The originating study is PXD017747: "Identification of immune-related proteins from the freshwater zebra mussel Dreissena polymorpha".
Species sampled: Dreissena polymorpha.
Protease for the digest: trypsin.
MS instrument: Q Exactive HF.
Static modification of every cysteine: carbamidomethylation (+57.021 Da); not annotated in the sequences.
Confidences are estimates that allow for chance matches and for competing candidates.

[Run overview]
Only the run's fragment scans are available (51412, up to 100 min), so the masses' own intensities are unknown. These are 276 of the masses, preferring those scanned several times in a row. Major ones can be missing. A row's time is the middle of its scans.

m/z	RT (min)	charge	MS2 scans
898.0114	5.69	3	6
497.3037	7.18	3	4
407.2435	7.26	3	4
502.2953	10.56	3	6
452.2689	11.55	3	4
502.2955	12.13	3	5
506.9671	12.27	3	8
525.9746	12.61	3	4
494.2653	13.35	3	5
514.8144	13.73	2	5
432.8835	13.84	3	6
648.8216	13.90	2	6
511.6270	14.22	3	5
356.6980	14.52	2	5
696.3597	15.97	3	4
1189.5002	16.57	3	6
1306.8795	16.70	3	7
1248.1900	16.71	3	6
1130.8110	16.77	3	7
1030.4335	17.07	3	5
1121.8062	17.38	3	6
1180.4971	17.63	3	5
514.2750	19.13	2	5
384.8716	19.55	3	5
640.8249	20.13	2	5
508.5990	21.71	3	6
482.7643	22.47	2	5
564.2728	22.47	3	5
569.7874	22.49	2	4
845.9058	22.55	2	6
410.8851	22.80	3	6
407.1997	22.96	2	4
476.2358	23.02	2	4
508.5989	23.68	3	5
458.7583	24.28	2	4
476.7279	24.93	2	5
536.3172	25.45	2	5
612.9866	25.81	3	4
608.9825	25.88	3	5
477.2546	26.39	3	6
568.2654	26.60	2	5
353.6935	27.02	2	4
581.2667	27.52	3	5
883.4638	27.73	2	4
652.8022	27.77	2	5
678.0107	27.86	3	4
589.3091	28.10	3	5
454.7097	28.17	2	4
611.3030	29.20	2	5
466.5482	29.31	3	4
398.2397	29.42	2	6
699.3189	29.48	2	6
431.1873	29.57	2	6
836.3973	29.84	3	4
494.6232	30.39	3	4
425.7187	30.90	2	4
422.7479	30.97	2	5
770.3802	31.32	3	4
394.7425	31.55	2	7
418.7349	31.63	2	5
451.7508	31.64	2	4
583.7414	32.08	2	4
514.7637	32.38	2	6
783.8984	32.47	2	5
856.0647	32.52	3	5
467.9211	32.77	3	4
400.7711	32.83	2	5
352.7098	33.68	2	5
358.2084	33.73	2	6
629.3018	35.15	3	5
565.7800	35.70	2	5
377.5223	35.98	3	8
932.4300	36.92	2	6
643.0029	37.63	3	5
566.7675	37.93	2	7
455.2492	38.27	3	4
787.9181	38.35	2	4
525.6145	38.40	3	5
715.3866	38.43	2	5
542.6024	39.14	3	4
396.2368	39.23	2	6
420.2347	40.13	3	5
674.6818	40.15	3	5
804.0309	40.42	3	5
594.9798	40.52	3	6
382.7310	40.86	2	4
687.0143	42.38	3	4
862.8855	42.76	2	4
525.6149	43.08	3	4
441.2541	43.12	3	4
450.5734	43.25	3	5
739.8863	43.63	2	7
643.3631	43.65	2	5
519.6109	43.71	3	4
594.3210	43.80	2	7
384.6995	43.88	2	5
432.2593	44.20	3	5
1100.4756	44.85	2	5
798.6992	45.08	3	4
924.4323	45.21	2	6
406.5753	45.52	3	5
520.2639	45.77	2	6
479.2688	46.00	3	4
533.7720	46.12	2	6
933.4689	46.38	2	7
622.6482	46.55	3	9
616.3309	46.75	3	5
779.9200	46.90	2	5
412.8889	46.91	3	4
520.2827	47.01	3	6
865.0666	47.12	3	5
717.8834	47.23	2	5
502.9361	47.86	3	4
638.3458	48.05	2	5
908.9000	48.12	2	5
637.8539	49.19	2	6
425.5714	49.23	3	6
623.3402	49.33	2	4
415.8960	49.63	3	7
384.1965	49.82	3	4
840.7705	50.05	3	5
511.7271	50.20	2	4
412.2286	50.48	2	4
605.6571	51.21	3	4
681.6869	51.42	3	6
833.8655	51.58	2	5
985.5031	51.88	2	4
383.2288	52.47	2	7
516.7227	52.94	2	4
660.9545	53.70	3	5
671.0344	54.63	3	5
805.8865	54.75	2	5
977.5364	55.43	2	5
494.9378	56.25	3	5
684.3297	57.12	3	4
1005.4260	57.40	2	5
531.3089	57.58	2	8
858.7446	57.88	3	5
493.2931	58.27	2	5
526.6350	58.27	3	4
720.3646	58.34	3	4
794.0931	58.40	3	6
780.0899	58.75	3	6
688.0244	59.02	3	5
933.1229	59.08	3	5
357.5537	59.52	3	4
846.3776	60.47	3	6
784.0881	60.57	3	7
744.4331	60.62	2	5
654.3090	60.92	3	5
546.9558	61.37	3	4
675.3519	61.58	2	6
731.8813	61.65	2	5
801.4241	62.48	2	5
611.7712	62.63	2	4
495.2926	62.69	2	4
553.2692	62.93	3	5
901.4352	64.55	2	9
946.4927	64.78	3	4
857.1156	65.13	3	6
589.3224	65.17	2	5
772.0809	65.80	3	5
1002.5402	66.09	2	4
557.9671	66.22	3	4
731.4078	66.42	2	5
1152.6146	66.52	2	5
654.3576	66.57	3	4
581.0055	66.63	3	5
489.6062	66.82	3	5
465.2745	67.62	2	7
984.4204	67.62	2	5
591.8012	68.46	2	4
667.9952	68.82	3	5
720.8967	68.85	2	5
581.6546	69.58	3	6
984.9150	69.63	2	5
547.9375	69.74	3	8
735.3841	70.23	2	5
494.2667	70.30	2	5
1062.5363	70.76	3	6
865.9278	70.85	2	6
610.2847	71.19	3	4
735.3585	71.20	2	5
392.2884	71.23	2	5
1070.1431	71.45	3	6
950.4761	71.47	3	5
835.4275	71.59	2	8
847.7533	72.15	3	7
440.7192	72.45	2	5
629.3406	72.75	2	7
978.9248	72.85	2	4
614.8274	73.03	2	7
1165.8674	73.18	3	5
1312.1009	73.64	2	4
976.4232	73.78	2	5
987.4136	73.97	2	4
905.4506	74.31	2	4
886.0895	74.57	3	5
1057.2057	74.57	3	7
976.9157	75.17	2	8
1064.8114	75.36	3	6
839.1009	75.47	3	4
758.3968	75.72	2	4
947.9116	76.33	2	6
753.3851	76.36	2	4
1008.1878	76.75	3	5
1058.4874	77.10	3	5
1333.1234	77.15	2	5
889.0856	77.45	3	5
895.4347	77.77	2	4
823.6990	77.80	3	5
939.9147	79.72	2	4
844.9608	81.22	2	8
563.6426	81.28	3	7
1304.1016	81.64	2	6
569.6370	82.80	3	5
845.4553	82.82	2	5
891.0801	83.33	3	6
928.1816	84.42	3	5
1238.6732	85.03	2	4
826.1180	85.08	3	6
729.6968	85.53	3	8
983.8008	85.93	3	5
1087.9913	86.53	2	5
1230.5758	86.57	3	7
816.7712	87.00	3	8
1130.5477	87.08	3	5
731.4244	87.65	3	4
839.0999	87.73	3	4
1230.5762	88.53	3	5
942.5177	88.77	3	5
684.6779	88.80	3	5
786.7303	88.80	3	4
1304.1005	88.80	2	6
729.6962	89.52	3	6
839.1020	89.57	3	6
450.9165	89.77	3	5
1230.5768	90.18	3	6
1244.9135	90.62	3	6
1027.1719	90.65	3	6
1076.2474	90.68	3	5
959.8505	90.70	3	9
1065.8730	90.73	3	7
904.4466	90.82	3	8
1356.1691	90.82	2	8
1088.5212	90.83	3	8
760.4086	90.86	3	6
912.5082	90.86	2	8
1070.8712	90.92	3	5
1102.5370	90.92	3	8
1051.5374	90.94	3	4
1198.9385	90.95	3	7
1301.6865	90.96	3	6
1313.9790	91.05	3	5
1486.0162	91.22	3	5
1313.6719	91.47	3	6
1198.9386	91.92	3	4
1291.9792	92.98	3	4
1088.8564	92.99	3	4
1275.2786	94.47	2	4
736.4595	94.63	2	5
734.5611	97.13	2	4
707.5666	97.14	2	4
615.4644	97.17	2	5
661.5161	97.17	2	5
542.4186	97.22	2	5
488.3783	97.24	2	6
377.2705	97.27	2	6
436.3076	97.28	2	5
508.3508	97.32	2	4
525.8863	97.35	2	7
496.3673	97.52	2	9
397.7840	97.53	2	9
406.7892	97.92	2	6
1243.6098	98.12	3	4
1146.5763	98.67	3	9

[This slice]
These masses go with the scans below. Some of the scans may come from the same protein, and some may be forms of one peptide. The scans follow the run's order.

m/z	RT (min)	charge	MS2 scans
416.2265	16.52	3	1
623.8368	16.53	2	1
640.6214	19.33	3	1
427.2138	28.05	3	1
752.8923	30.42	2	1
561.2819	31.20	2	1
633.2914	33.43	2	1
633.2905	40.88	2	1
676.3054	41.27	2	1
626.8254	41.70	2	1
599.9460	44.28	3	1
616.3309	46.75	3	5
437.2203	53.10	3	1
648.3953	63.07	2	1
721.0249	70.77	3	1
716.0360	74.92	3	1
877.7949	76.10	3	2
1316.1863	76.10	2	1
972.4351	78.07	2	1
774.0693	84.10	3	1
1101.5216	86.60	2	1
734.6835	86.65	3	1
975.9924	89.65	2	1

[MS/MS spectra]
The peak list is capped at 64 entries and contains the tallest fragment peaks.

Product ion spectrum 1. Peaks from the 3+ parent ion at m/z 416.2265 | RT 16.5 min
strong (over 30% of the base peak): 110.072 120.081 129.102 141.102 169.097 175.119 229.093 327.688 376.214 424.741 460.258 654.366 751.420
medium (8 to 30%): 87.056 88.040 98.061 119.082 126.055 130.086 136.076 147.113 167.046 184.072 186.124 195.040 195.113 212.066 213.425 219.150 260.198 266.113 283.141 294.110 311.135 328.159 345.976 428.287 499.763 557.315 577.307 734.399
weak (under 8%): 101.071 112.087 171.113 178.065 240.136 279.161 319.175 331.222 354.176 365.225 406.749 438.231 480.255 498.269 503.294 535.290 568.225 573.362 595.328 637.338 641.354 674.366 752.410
Leading candidate: NNVAPPPPERR
Match probability: 99%
Other candidates: n/a
Protein: Uncharacterized protein (DPMN_058839, A0A9D4HGL0)
Annotated peaks: 87.056: a1 | 112.087: imm(R-NH3) | 141.102: int(AP-CO) | 169.097: int(AP) | 171.113: int(VA) | 175.119: y1 | 195.113: int(PP) | 212.066: b2-NH3 | 229.093: b2 | 279.161: y4(2+) | 311.135: b3-NH3 | 319.175: y5-NH3(2+) | 327.688: y5(2+) | 328.159: b3 | 331.222: y2 | 376.214: y6(2+) | 424.741: y7(2+) | 460.258: y3 | 480.255: int(PPER) | 557.315: y4 | 577.307: int(PPPER) | 637.338: y5-NH3 | 654.366: y5 | 674.366: int(PPPPER) | 734.399: y6-NH3 | 751.420: y6

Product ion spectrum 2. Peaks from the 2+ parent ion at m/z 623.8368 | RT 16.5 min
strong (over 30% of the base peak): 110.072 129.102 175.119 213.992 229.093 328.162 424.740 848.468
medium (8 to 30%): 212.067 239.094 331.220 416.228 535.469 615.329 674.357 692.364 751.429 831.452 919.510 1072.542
The same neutral mass as scan 1, at another charge and at about the same time. Shared peaks include scan 1's b2, b3, y1, y2 and y7(2+).
Leading candidate: NNVAPPPPERR
Match probability: 99%
Other candidates: n/a
Protein: Uncharacterized protein (DPMN_058839, A0A9D4HGL0)
Annotated peaks: 175.119: y1 | 212.067: b2-NH3 | 229.093: b2 | 328.162: b3 | 331.220: y2 | 416.228: y7-NH3(2+) | 424.740: y7(2+) | 615.329: precursor-NH3(2+) | 831.452: y7-NH3 | 848.468: y7 | 919.510: y8

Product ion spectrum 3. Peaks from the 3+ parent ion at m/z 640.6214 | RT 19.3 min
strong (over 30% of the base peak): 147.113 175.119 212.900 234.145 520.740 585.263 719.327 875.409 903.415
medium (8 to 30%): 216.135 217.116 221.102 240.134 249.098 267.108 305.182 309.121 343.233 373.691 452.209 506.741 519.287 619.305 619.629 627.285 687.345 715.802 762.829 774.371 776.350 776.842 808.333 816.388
Leading candidate: HRFEGFEHEM[Oxidation]NANASK
Match probability: 99%
Other candidates: n/a
Protein: Uncharacterized protein (DPMN_099617, A0A9D4LF77)
Annotated peaks: 147.113: y1 | 216.135: y2-H2O | 217.116: y2-NH3 | 234.145: y2 | 249.098: int(EH-H2O) | 267.108: int(EH) | 305.182: y3 | 452.209: b7(2+) | 520.740: b8(2+) | 585.263: b9(2+) | 687.345: y7-CH4SO | 715.802: b11(2+) | 774.371: b6 | 808.333: b13(2+) | 816.388: y8-CH4SO | 903.415: b7

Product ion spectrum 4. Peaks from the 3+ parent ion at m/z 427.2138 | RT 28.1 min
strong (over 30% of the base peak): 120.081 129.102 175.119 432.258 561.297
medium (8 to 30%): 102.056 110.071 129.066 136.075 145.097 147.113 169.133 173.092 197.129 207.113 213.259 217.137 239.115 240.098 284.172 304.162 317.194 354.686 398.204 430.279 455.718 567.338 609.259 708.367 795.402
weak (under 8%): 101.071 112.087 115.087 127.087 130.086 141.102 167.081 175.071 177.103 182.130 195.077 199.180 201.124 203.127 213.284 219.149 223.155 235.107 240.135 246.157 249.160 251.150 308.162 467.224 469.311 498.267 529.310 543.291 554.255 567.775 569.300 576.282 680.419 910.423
Leading candidate: QQLDSFEKER
Match probability: 99%
Other candidates: n/a
Protein: Mitochondria-eating protein C-terminal domain-containing protein (DPMN_102923, A0A9D4H8X0)
Annotated peaks: 101.071: a1 | 102.056: imm(E) | 112.087: imm(R-NH3) | 120.081: imm(F) | 175.119: y1 | 207.113: int(SF-CO) | 235.107: int(SF) | 239.115: b2-H2O | 240.098: b2-NH3 | 304.162: y2 | 354.686: y5(2+) | 398.204: y6(2+) | 432.258: y3 | 455.718: y7(2+) | 467.224: b4-H2O | 543.291: y4-H2O | 554.255: b5-H2O | 561.297: y4 | 567.775: y9-NH3(2+) | 576.282: y9(2+) | 708.367: y5 | 795.402: y6 | 910.423: y7

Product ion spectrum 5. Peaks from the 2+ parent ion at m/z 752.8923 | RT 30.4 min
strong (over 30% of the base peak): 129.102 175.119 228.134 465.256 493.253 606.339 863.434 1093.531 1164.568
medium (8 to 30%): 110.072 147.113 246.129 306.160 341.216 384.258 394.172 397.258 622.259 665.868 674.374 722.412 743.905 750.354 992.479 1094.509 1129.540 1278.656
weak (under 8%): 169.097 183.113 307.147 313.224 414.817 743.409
Leading candidate: GAVLATELKNNSCK
Match probability: 99%
Other candidates: n/a
Protein: Eukaryotic translation initiation factor 3 subunit D (DPMN_041389, A0A9D4CZB3)
Annotated peaks: 129.102: y1-H2O | 147.113: y1 | 228.134: b3 | 307.147: y2 | 313.224: a4 | 341.216: b4 | 394.172: y3 | 622.259: y5 | 750.354: y6 | 863.434: y7 | 992.479: y8 | 1093.531: y9 | 1164.568: y10

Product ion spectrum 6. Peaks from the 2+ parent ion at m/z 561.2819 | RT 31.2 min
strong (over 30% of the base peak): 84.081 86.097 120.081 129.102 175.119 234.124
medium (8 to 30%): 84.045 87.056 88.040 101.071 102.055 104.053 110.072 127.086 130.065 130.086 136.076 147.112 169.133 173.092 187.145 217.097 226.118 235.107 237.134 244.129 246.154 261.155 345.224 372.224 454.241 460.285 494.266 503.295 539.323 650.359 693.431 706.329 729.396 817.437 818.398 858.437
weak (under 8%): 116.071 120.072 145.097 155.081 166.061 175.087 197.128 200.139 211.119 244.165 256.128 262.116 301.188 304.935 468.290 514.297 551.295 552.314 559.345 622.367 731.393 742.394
Leading candidate: [Carbamyl]-NFEEVAKNK
Match probability: 50%
Other candidates: NFEEVAK[Carbamyl]NK, probability 10%
Same sequence; the site is what is uncertain.
Protein: Protein disulfide-isomerase (DPMN_032325, A0A9D4M3R1), if the peptide is right
Annotated peaks for the leading candidate: 84.045: imm(E-H2O) | 84.081: imm(K-NH3) | 87.056: imm(N) | 102.055: imm(E) | 120.081: imm(F) | 129.102: y1-H2O | 130.086: y1-NH3 | 147.112: y1 | 244.129: y2-NH3 | 261.155: y2 | 372.224: y3-NH3 | 460.285: y4 | 817.437: y7

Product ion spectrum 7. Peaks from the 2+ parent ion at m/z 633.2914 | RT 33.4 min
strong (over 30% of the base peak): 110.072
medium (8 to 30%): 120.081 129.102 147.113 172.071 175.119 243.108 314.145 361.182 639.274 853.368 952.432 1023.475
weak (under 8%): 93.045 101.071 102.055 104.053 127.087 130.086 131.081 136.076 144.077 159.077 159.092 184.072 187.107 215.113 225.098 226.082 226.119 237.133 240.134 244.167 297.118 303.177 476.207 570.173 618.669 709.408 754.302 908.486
Leading candidate: NGAAVVDYN[Deamidated]GER
Match probability: 99%
Other candidates: n/a
Protein: Protein disulfide-isomerase (DPMN_032325, A0A9D4M3R1)
Annotated peaks: 102.055: imm(E) | 136.076: imm(Y) | 144.077: a2 | 172.071: b2 | 175.119: y1 | 215.113: a3 | 225.098: b3-H2O | 226.082: b3-NH3 | 243.108: b3 | 297.118: b4-NH3 | 314.145: b4 | 361.182: y3 | 476.207: y4 | 639.274: y5 | 754.302: y6 | 853.368: y7 | 952.432: y8 | 1023.475: y9

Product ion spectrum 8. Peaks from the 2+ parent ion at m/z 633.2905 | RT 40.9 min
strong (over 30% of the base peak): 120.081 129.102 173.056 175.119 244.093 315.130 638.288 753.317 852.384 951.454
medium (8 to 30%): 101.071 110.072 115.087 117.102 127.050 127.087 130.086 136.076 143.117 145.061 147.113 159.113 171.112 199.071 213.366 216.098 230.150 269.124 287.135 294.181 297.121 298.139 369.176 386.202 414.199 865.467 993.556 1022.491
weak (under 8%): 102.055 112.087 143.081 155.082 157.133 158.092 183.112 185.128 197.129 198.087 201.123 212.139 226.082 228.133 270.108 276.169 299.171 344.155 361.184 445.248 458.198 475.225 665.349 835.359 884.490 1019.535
Leading candidate: N[Deamidated]GAAVVDYNGER
Match probability: 99%
Other candidates: n/a
Protein: Protein disulfide-isomerase (DPMN_032325, A0A9D4M3R1)
Annotated peaks: 102.055: imm(E) | 112.087: imm(R-NH3) | 115.087: int(AA-CO) | 136.076: imm(Y) | 143.081: int(AA) | 143.117: int(AV-CO) | 145.061: a2 | 158.092: y1-NH3 | 171.112: int(AV) | 173.056: b2 | 175.119: y1 | 216.098: a3 | 226.082: b3-H2O | 244.093: b3 | 287.135: y2-NH3 | 297.121: b4-H2O | 299.171: int(GAAV) | 315.130: b4 | 344.155: y3-NH3 | 361.184: y3 | 386.202: a5 | 414.199: b5 | 458.198: y4-NH3 | 475.225: y4 | 638.288: y5 | 753.317: y6 | 835.359: y7-NH3 | 852.384: y7 | 951.454: y8 | 1022.491: y9

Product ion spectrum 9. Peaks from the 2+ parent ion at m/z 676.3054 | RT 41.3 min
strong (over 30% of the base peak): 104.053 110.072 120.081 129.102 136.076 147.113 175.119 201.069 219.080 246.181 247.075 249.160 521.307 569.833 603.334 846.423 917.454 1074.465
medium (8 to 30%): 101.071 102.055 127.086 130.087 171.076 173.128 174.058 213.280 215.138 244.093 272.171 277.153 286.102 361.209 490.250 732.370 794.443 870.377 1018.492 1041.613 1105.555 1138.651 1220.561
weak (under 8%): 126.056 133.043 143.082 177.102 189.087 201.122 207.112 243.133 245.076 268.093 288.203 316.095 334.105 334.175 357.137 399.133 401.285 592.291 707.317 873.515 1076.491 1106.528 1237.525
Leading candidate: MDSTANELEDVK
Match probability: 99%
Other candidates: n/a
Protein: Protein disulfide-isomerase (DPMN_032325, A0A9D4M3R1)
Annotated peaks: 102.055: imm(E) | 104.053: imm(M) | 129.102: y1-H2O | 130.087: y1-NH3 | 147.113: y1 | 219.080: a2 | 246.181: y2 | 247.075: b2 | 316.095: b3-H2O | 334.105: b3 | 361.209: y3 | 490.250: y4 | 603.334: y5 | 732.370: y6 | 846.423: y7 | 917.454: y8 | 1018.492: y9 | 1220.561: y11

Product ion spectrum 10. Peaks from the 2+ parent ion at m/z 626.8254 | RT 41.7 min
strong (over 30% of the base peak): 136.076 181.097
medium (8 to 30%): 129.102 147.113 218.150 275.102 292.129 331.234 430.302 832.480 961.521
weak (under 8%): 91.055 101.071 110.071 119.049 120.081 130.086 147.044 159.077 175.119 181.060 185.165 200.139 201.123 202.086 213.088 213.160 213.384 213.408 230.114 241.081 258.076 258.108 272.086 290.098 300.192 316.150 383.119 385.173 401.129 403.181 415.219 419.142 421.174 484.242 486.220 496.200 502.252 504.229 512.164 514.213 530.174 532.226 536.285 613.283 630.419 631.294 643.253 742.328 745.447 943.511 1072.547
Leading candidate: YQESDSIVIAK
Match probability: 99%
Other candidates: n/a
Protein: Protein disulfide-isomerase (DPMN_032325, A0A9D4M3R1)
Annotated peaks: 101.071: imm(Q) | 129.102: y1-H2O | 130.086: y1-NH3 | 136.076: imm(Y) | 147.113: y1 | 185.165: int(IV-CO) | 200.139: y2-H2O | 201.123: y2-NH3 | 213.160: int(IV) | 218.150: y2 | 230.114: int(QE-CO) | 258.108: int(QE) | 272.086: int(SDS-H2O) | 275.102: b2-NH3 | 290.098: int(SDS) | 292.129: b2 | 300.192: int(SIV) | 316.150: int(DSI) | 331.234: y3 | 403.181: int(SDSI) | 415.219: int(DSIV) | 419.142: int(ESDS) | 421.174: b3 | 430.302: y4 | 536.285: y10-H2O(2+) | 630.419: y6 | 745.447: y7 | 832.480: y8 | 943.511: y9-H2O | 961.521: y9 | 1072.547: y10-NH3

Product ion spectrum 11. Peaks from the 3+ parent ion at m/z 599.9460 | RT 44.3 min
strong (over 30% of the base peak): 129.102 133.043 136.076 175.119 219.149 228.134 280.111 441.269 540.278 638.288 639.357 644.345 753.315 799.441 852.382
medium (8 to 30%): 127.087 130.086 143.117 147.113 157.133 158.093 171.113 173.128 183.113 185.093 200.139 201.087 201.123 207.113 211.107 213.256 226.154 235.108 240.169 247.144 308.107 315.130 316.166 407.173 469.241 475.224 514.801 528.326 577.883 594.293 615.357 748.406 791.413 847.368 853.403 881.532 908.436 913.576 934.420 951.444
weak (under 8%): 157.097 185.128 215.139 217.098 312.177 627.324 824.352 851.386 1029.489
Compared with scan 8, the neutral mass is about 532.25 Da heavier. The peaks in common include that scan's y1, y4, y5, y6, y7 and y8. Shifted by that mass: that scan's b4 to 847.368 (b8 here).
Leading candidate: CFPKN[Deamidated]GAAVVDYNGER
Match probability: 90%
Other candidates: n/a
Protein: Protein disulfide-isomerase (DPMN_032325, A0A9D4M3R1)
Annotated peaks: 133.043: a1 | 136.076: imm(Y) | 158.093: y1-NH3 | 175.119: y1 | 280.111: a2 | 308.107: b2 | 315.130: int(N[Deamidated]GAA) | 469.241: int(PKN[Deamidated]GA) | 475.224: y4 | 540.278: int(PKN[Deamidated]GAA) | 638.288: y5 | 753.315: y6 | 847.368: b8 | 852.382: y7 | 934.420: y8-NH3 | 951.444: y8

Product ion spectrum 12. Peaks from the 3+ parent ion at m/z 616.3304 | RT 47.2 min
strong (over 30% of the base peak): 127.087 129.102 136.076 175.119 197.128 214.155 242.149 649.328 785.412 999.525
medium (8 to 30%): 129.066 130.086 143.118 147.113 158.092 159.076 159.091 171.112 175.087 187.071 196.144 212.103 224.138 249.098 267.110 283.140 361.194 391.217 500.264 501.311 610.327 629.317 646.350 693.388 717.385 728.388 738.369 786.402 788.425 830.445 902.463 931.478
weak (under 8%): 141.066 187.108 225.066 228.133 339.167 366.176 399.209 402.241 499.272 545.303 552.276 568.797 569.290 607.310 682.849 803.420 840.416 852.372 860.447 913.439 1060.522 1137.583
Leading candidate: QLLQVEHPNATDVVQR
Match probability: 99%
Other candidates: n/a
Protein: Uncharacterized protein (DPMN_099617, A0A9D4LF77)
Annotated peaks: 158.092: y1-NH3 | 175.119: y1 | 214.155: a2 | 224.138: b2-H2O | 242.149: b2 | 283.140: int(PNA) | 366.176: int(VEH) | 402.241: y3 | 500.264: y9(2+) | 501.311: y4 | 568.797: y10(2+) | 607.310: b11-H2O(2+) | 610.327: precursor-H2O(3+) | 682.849: y12(2+) | 693.388: b6-H2O | 717.385: y6 | 738.369: y13-NH3(2+) | 788.425: y7 | 803.420: y14(2+) | 830.445: b7-H2O | 902.463: y8 | 999.525: y9

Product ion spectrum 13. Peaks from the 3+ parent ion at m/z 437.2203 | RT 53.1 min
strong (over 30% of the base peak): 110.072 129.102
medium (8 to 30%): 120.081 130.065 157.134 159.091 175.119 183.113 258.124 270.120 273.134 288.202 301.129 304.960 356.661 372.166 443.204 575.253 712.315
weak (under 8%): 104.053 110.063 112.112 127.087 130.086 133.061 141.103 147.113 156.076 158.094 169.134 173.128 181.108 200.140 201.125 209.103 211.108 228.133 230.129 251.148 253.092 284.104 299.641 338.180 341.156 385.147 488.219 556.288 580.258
Leading candidate: INWAIHSFAHN
Match probability: 99%
Other candidates: n/a
Protein: Phosphatidylinositol 3-kinase (DPMN_058202, A0A9D4HFU8)
Annotated peaks: 110.072: imm(H) | 120.081: imm(F) | 133.061: y1 | 159.091: imm(W) | 181.108: int(AH-CO) | 200.140: a2 | 209.103: int(AH) | 211.108: b2-NH3 | 228.133: b2 | 230.129: int(WA-CO) | 251.148: int(IH) | 253.092: y2-NH3 | 258.124: int(WA) | 270.120: y2 | 273.134: int(NW-CO) | 301.129: int(NW) | 338.180: int(IHS) | 341.156: y3 | 356.661: y6(2+) | 372.166: int(NWA) | 443.204: int(HSFA) | 488.219: y4 | 575.253: y5 | 712.315: y6

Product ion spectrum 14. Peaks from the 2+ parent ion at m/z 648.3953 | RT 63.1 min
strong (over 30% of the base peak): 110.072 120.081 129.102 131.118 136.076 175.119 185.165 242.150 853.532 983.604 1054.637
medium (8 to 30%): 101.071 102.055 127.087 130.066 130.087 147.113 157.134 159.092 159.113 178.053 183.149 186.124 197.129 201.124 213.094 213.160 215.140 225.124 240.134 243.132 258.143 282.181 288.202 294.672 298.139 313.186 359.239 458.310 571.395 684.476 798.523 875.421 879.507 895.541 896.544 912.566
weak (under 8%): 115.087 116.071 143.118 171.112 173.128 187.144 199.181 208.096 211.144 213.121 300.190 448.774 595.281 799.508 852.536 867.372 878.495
Leading candidate: LQAANNLIVLAR
Match probability: 99%
Other candidates: n/a
Protein: UNC-45/Cro1/She4 central domain-containing protein (DPMN_069519, A0A9D3YZN4)
Annotated peaks: 101.071: imm(Q) | 175.119: y1 | 225.124: b2-NH3 | 242.150: b2 | 313.186: b3 | 359.239: y3 | 458.310: y4 | 571.395: y5 | 595.281: b6-NH3 | 684.476: y6 | 798.523: y7 | 895.541: y8-NH3 | 912.566: y8 | 983.604: y9 | 1054.637: y10

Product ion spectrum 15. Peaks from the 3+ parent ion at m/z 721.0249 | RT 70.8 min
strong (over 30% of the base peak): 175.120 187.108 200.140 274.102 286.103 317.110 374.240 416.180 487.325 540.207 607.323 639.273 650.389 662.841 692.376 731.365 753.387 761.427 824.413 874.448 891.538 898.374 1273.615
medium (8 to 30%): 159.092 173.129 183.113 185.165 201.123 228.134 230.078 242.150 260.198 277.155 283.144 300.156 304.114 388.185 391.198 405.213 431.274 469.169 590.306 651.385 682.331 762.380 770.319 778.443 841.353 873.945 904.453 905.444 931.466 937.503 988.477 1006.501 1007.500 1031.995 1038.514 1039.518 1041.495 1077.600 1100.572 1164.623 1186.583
Leading candidate: SEHDAVMAGVSGELQYINIK
Match probability: 99%
Other candidates: n/a
Protein: Eukaryotic translation initiation factor 3 subunit D (DPMN_041389, A0A9D4CZB3)
Annotated peaks: 228.134: int(AGV) | 260.198: y2 | 274.102: int(SGE) | 300.156: int(GEL) | 374.240: y3 | 391.198: int(YIN) | 405.213: int(LQY) | 469.169: b4 | 487.325: y4 | 540.207: b5 | 639.273: b6 | 650.389: y5 | 753.387: y14-NH3(2+) | 761.427: y6-NH3 | 770.319: b7 | 778.443: y6 | 841.353: b8 | 891.538: y7 | 898.374: b9 | 1077.600: y9 | 1164.623: y10

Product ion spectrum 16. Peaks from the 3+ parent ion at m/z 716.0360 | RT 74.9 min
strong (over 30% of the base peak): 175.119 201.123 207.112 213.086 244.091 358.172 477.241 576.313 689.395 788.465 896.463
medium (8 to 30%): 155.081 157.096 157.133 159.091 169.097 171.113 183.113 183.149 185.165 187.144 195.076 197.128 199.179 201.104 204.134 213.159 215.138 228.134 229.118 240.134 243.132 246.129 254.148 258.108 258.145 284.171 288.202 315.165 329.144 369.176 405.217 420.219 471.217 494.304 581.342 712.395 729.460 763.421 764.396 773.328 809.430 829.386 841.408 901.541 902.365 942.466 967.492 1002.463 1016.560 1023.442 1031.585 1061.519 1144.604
Leading candidate: SFEEKLCELISPMSPLHK via the M+1 peak
Match probability: 65%
Other candidates: n/a
Protein: Phosphatidylinositol 3-kinase (DPMN_058202, A0A9D4HFU8), if the peptide is right
Annotated peaks: 207.112: a2 | 284.171: y2 | 405.217: y7(2+) | 494.304: y4 | 581.342: y5 | 809.430: y7 | 896.463: y8 | 1023.442: b8

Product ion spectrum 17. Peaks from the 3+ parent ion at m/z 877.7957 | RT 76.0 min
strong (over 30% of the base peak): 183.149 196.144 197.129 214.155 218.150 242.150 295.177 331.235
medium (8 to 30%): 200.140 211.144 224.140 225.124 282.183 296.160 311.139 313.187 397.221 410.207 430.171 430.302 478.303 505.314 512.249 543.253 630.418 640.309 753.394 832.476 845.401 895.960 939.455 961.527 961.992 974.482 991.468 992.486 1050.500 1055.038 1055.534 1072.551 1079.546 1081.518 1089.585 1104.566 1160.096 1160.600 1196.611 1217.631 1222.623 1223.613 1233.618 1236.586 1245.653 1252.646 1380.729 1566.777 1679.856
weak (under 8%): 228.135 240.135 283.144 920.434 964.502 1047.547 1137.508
Compared with scan 10, this peptide measures about 1378.73 Da heavier. Recurring here: scan 10's y2, y3, y4, y6, y8 and y9.
Leading candidate: QIAPIWDQLGEKYQESDSIVIAK
Match probability: 99%
Other candidates: n/a
Protein: Protein disulfide-isomerase (DPMN_032325, A0A9D4M3R1)
Annotated peaks: 183.149: int(PI-CO) | 200.140: y2-H2O | 211.144: int(PI) | 214.155: a2 | 218.150: y2 | 224.140: b2-H2O | 225.124: b2-NH3 | 242.150: b2 | 282.183: int(IAP) | 295.177: b3-H2O | 296.160: b3-NH3 | 313.187: b3 | 331.235: y3 | 397.221: int(PIW) | 430.171: int(WDQ) | 430.302: y4 | 505.314: b5-H2O | 512.249: int(PIWD) | 543.253: int(IWDQ) | 630.418: y6 | 640.309: int(PIWDQ) | 753.394: int(PIWDQL) | 832.476: y8 | 895.960: y16-NH3(2+) | 961.527: y9 | 961.992: y17(2+) | 992.486: b17-H2O(2+) | 1047.547: b9-H2O | 1055.038: y18(2+) | 1055.534: y18(2+) M+1 | 1072.551: y10-NH3 | 1089.585: y10 | 1104.566: b10-H2O | 1160.096: y20(2+) | 1160.600: y20(2+) M+1 | 1233.618: b11-H2O | 1252.646: y11 | 1380.729: y12 | 1566.777: y14

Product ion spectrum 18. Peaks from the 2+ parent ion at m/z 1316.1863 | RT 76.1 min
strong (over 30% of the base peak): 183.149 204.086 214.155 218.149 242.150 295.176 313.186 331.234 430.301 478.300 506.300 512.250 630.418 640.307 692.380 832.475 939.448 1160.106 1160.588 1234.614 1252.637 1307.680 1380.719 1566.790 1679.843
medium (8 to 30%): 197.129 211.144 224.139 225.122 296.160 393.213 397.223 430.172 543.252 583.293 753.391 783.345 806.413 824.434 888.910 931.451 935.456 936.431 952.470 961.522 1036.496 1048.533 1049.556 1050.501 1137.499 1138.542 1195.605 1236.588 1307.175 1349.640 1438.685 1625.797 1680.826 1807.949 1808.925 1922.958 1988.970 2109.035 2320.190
The same neutral mass as scan 17, at another charge and at about the same time. Recurring here: that scan's y4, y6, y8, y9, y11, y12, y14 and y20(2+).
Leading candidate: QIAPIWDQLGEKYQESDSIVIAK
Match probability: 99%
Other candidates: n/a
Protein: Protein disulfide-isomerase (DPMN_032325, A0A9D4M3R1)
Annotated peaks: 183.149: int(PI-CO) | 211.144: int(PI) | 214.155: a2 | 218.149: y2 | 224.139: b2-H2O | 225.122: b2-NH3 | 242.150: b2 | 295.176: b3-H2O | 296.160: b3-NH3 | 313.186: b3 | 331.234: y3 | 393.213: b4-NH3 | 397.223: int(PIW) | 430.172: int(WDQ) | 430.301: y4 | 506.300: b5-NH3 | 512.250: int(PIWD) | 543.252: int(IWDQ) | 630.418: y6 | 640.307: int(PIWDQ) | 692.380: b6-NH3 | 753.391: int(PIWDQL) | 806.413: b7-H2O | 824.434: b7 | 832.475: y8 | 935.456: b8-NH3 | 952.470: b8 | 961.522: y9 | 1036.496: b18-NH3(2+) | 1048.533: b9-NH3 | 1160.106: y20(2+) | 1195.605: y21(2+) | 1234.614: b11-NH3 | 1252.637: y11 | 1307.175: precursor-H2O(2+) | 1307.680: precursor-NH3(2+) | 1380.719: y12 | 1566.790: y14 | 1807.949: y16 | 1922.958: y17 | 2109.035: y18

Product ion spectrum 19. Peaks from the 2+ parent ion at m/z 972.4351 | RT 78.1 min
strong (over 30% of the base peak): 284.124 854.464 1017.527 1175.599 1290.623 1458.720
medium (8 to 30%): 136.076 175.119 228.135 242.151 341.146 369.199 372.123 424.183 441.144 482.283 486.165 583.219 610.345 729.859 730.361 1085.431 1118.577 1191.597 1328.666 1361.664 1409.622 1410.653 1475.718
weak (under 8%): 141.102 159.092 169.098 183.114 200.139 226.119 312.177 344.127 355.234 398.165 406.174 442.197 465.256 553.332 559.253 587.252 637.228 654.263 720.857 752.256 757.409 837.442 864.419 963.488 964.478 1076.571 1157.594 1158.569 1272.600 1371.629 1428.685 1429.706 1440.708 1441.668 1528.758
Leading candidate: unidentified

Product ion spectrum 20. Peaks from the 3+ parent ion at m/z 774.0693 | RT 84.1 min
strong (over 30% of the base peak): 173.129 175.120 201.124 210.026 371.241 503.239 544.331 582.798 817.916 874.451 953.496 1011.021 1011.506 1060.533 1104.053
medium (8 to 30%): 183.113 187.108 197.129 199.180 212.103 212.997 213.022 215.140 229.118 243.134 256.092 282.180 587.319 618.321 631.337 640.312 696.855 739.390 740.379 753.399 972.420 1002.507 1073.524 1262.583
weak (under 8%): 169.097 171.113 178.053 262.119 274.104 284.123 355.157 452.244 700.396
Leading candidate: ISVDSALELLDFNFPDRNVR
Match probability: 99%
Other candidates: n/a
Protein: Phosphatidylinositol 3-kinase (DPMN_058202, A0A9D4HFU8)
Annotated peaks: 169.097: int(SV-H2O) | 173.129: a2 | 175.120: y1 | 183.113: b2-H2O | 187.108: int(SV) | 201.124: b2 | 215.140: int(LE-CO) | 229.118: int(LD) | 243.134: int(LE) | 256.092: int(DSA-H2O) | 262.119: int(FN) | 274.104: int(DSA) | 282.180: b3-H2O | 452.244: y7(2+) | 544.331: y4 | 582.798: y9(2+) | 640.312: y10(2+) | 696.855: y11(2+) | 739.390: y6-NH3 | 753.399: y12(2+) | 817.916: y13(2+) | 874.451: y14(2+) | 953.496: y16(2+) | 1002.507: y17-NH3(2+) | 1060.533: y18(2+) | 1104.053: y19(2+) | 1262.583: y10-NH3

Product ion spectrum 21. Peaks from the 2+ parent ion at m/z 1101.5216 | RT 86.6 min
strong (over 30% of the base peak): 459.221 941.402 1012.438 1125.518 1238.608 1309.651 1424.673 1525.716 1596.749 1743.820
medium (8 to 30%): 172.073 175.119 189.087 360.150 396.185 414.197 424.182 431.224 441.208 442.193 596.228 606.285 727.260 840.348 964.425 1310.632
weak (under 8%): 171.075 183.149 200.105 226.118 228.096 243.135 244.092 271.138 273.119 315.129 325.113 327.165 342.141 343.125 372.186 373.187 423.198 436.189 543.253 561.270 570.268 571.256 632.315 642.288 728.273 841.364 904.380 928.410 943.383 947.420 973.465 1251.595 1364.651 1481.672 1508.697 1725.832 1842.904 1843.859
Leading candidate: STGNVFATDAILATLMCCTR
Match probability: 99%
Other candidates: n/a
Protein: Eukaryotic translation initiation factor 3 subunit D (DPMN_041389, A0A9D4CZB3)
Annotated peaks: 171.075: b2-H2O | 172.073: int(GN) | 175.119: y1 | 189.087: b2 | 228.096: b3-H2O | 271.138: int(GNV) | 273.119: int(TGN) | 342.141: b4-H2O | 343.125: b4-NH3 | 360.150: b4 | 372.186: int(TGNV) | 431.224: a5 | 436.189: y3 | 441.208: b5-H2O | 442.193: b5-NH3 | 459.221: b5 | 596.228: y4 | 606.285: b6 | 727.260: y5 | 840.348: y6 | 941.402: y7 | 947.420: b10-NH3 | 964.425: b10 | 1012.438: y8 | 1125.518: y9 | 1238.608: y10 | 1309.651: y11 | 1424.673: y12 | 1508.697: y13-NH3 | 1525.716: y13 | 1596.749: y14 | 1725.832: y15-H2O | 1743.820: y15 | 1842.904: y16

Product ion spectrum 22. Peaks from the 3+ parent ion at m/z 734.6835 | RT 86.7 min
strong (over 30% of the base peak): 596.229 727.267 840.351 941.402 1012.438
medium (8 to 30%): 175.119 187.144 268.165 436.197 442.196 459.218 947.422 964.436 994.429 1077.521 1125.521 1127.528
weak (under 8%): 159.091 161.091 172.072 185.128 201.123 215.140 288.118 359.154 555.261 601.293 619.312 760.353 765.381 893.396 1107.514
The same neutral mass as scan 21, in a different charge state and at about the same time. Recurring here: that scan's y1, y3, y4, y5, y6, y7, y8 and y9.
Leading candidate: STGNVFATDAILATLMCCTR
Match probability: 99%
Other candidates: n/a
Protein: Eukaryotic translation initiation factor 3 subunit D (DPMN_041389, A0A9D4CZB3)
Annotated peaks: 161.091: a2 | 172.072: int(GN) | 175.119: y1 | 185.128: int(AI) | 187.144: int(TL-CO) | 215.140: int(TL) | 288.118: int(ATD) | 359.154: int(ATDA) | 436.197: y3 | 442.196: b5-NH3 | 459.218: b5 | 596.229: y4 | 727.267: y5 | 840.351: y6 | 893.396: b9 | 941.402: y7 | 964.436: b10 | 994.429: y8-H2O | 1012.438: y8 | 1077.521: b11 | 1107.514: y9-H2O | 1125.521: y9

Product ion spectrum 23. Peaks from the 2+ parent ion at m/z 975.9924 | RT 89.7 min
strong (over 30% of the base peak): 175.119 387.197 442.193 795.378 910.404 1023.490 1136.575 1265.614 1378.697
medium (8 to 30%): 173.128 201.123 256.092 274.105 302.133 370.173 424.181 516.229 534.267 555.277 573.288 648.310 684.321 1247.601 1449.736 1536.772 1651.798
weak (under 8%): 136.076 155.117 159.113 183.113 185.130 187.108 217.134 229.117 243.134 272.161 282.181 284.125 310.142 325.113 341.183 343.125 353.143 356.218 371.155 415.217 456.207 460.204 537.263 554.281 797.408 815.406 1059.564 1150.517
Leading candidate: ISVDSALELLDFNFPDR
Match probability: 99%
Other candidates: n/a
Protein: Phosphatidylinositol 3-kinase (DPMN_058202, A0A9D4HFU8)
Annotated peaks: 159.113: int(SV-CO) | 173.128: a2 | 175.119: y1 | 183.113: b2-H2O | 185.130: int(AL) | 187.108: int(SV) | 201.123: b2 | 229.117: int(LD) | 243.134: int(LE) | 256.092: int(DSA-H2O) | 272.161: int(SAL) | 274.105: int(DSA) | 282.181: b3-H2O | 284.125: int(SVD-H2O) | 302.133: int(SVD) | 356.218: int(LEL) | 370.173: y3-NH3 | 387.197: y3 | 415.217: b4 | 534.267: y4 | 555.277: b6-H2O | 573.288: b6 | 648.310: y5 | 795.378: y6 | 797.408: b8-H2O | 910.404: y7 | 1023.490: y8 | 1136.575: y9 | 1247.601: y10-H2O | 1265.614: y10 | 1378.697: y11 | 1449.736: y12 | 1536.772: y13 | 1651.798: y14

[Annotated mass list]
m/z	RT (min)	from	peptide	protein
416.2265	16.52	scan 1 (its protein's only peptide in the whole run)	NNVAPPPPERR	Uncharacterized protein (A0A9D4HGL0) (rests on one peptide)
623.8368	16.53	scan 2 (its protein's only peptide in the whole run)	NNVAPPPPERR	Uncharacterized protein (A0A9D4HGL0) (rests on one peptide)
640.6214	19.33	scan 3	HRFEGFEHEM[Oxidation]NANASK	Uncharacterized protein (A0A9D4LF77)
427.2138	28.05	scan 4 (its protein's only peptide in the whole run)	QQLDSFEKER	Mitochondria-eating protein C-terminal domain-containing protein (A0A9D4H8X0) (rests on one peptide)
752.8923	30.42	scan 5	GAVLATELKNNSCK	Eukaryotic translation initiation factor 3 subunit D (A0A9D4CZB3)
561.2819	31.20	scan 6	[Carbamyl]-NFEEVAKNK (uncertain)	Protein disulfide-isomerase (A0A9D4M3R1), if the peptide is right
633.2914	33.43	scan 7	NGAAVVDYN[Deamidated]GER	Protein disulfide-isomerase (A0A9D4M3R1)
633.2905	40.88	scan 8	N[Deamidated]GAAVVDYNGER	Protein disulfide-isomerase (A0A9D4M3R1)
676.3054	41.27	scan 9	MDSTANELEDVK	Protein disulfide-isomerase (A0A9D4M3R1)
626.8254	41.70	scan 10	YQESDSIVIAK	Protein disulfide-isomerase (A0A9D4M3R1)
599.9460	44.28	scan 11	CFPKN[Deamidated]GAAVVDYNGER	Protein disulfide-isomerase (A0A9D4M3R1)
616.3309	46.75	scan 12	QLLQVEHPNATDVVQR	Uncharacterized protein (A0A9D4LF77)
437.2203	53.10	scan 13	INWAIHSFAHN	Phosphatidylinositol 3-kinase (A0A9D4HFU8)
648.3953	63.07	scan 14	LQAANNLIVLAR	UNC-45/Cro1/She4 central domain-containing protein (A0A9D3YZN4)
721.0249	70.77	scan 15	SEHDAVMAGVSGELQYINIK	Eukaryotic translation initiation factor 3 subunit D (A0A9D4CZB3)
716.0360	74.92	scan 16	SFEEKLCELISPMSPLHK via the M+1 peak (uncertain)	Phosphatidylinositol 3-kinase (A0A9D4HFU8), if the peptide is right
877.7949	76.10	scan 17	QIAPIWDQLGEKYQESDSIVIAK	Protein disulfide-isomerase (A0A9D4M3R1)
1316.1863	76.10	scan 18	QIAPIWDQLGEKYQESDSIVIAK	Protein disulfide-isomerase (A0A9D4M3R1)
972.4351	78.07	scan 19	unknown	-
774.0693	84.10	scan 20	ISVDSALELLDFNFPDRNVR	Phosphatidylinositol 3-kinase (A0A9D4HFU8)
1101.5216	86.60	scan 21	STGNVFATDAILATLMCCTR	Eukaryotic translation initiation factor 3 subunit D (A0A9D4CZB3)
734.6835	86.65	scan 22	STGNVFATDAILATLMCCTR	Eukaryotic translation initiation factor 3 subunit D (A0A9D4CZB3)
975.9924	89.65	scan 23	ISVDSALELLDFNFPDR	Phosphatidylinositol 3-kinase (A0A9D4HFU8)

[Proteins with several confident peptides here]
- Scans 3 and 12: 2 peptides of Uncharacterized protein (DPMN_099617, A0A9D4LF77). These scans cover residues 15-30 and 40-55 of its 67 residues.
- Scans 5, 15, 21 and 22: 3 peptides of Eukaryotic translation initiation factor 3 subunit D (DPMN_041389, A0A9D4CZB3). These scans cover residues 246-265, 379-398 and 422-435 of its 554 residues.
- Scans 7, 8, 9, 10, 11, 17 and 18: 5 peptides of Protein disulfide-isomerase (DPMN_032325, A0A9D4M3R1). These scans cover residues 398-432 and 441-456 of its 505 residues. Scan 6 may belong here too.
- Scans 13, 20 and 23: 3 peptides of Phosphatidylinositol 3-kinase (DPMN_058202, A0A9D4HFU8). These scans cover residues 77-96 and 523-533 of its 533 residues. Scan 16 may belong here too.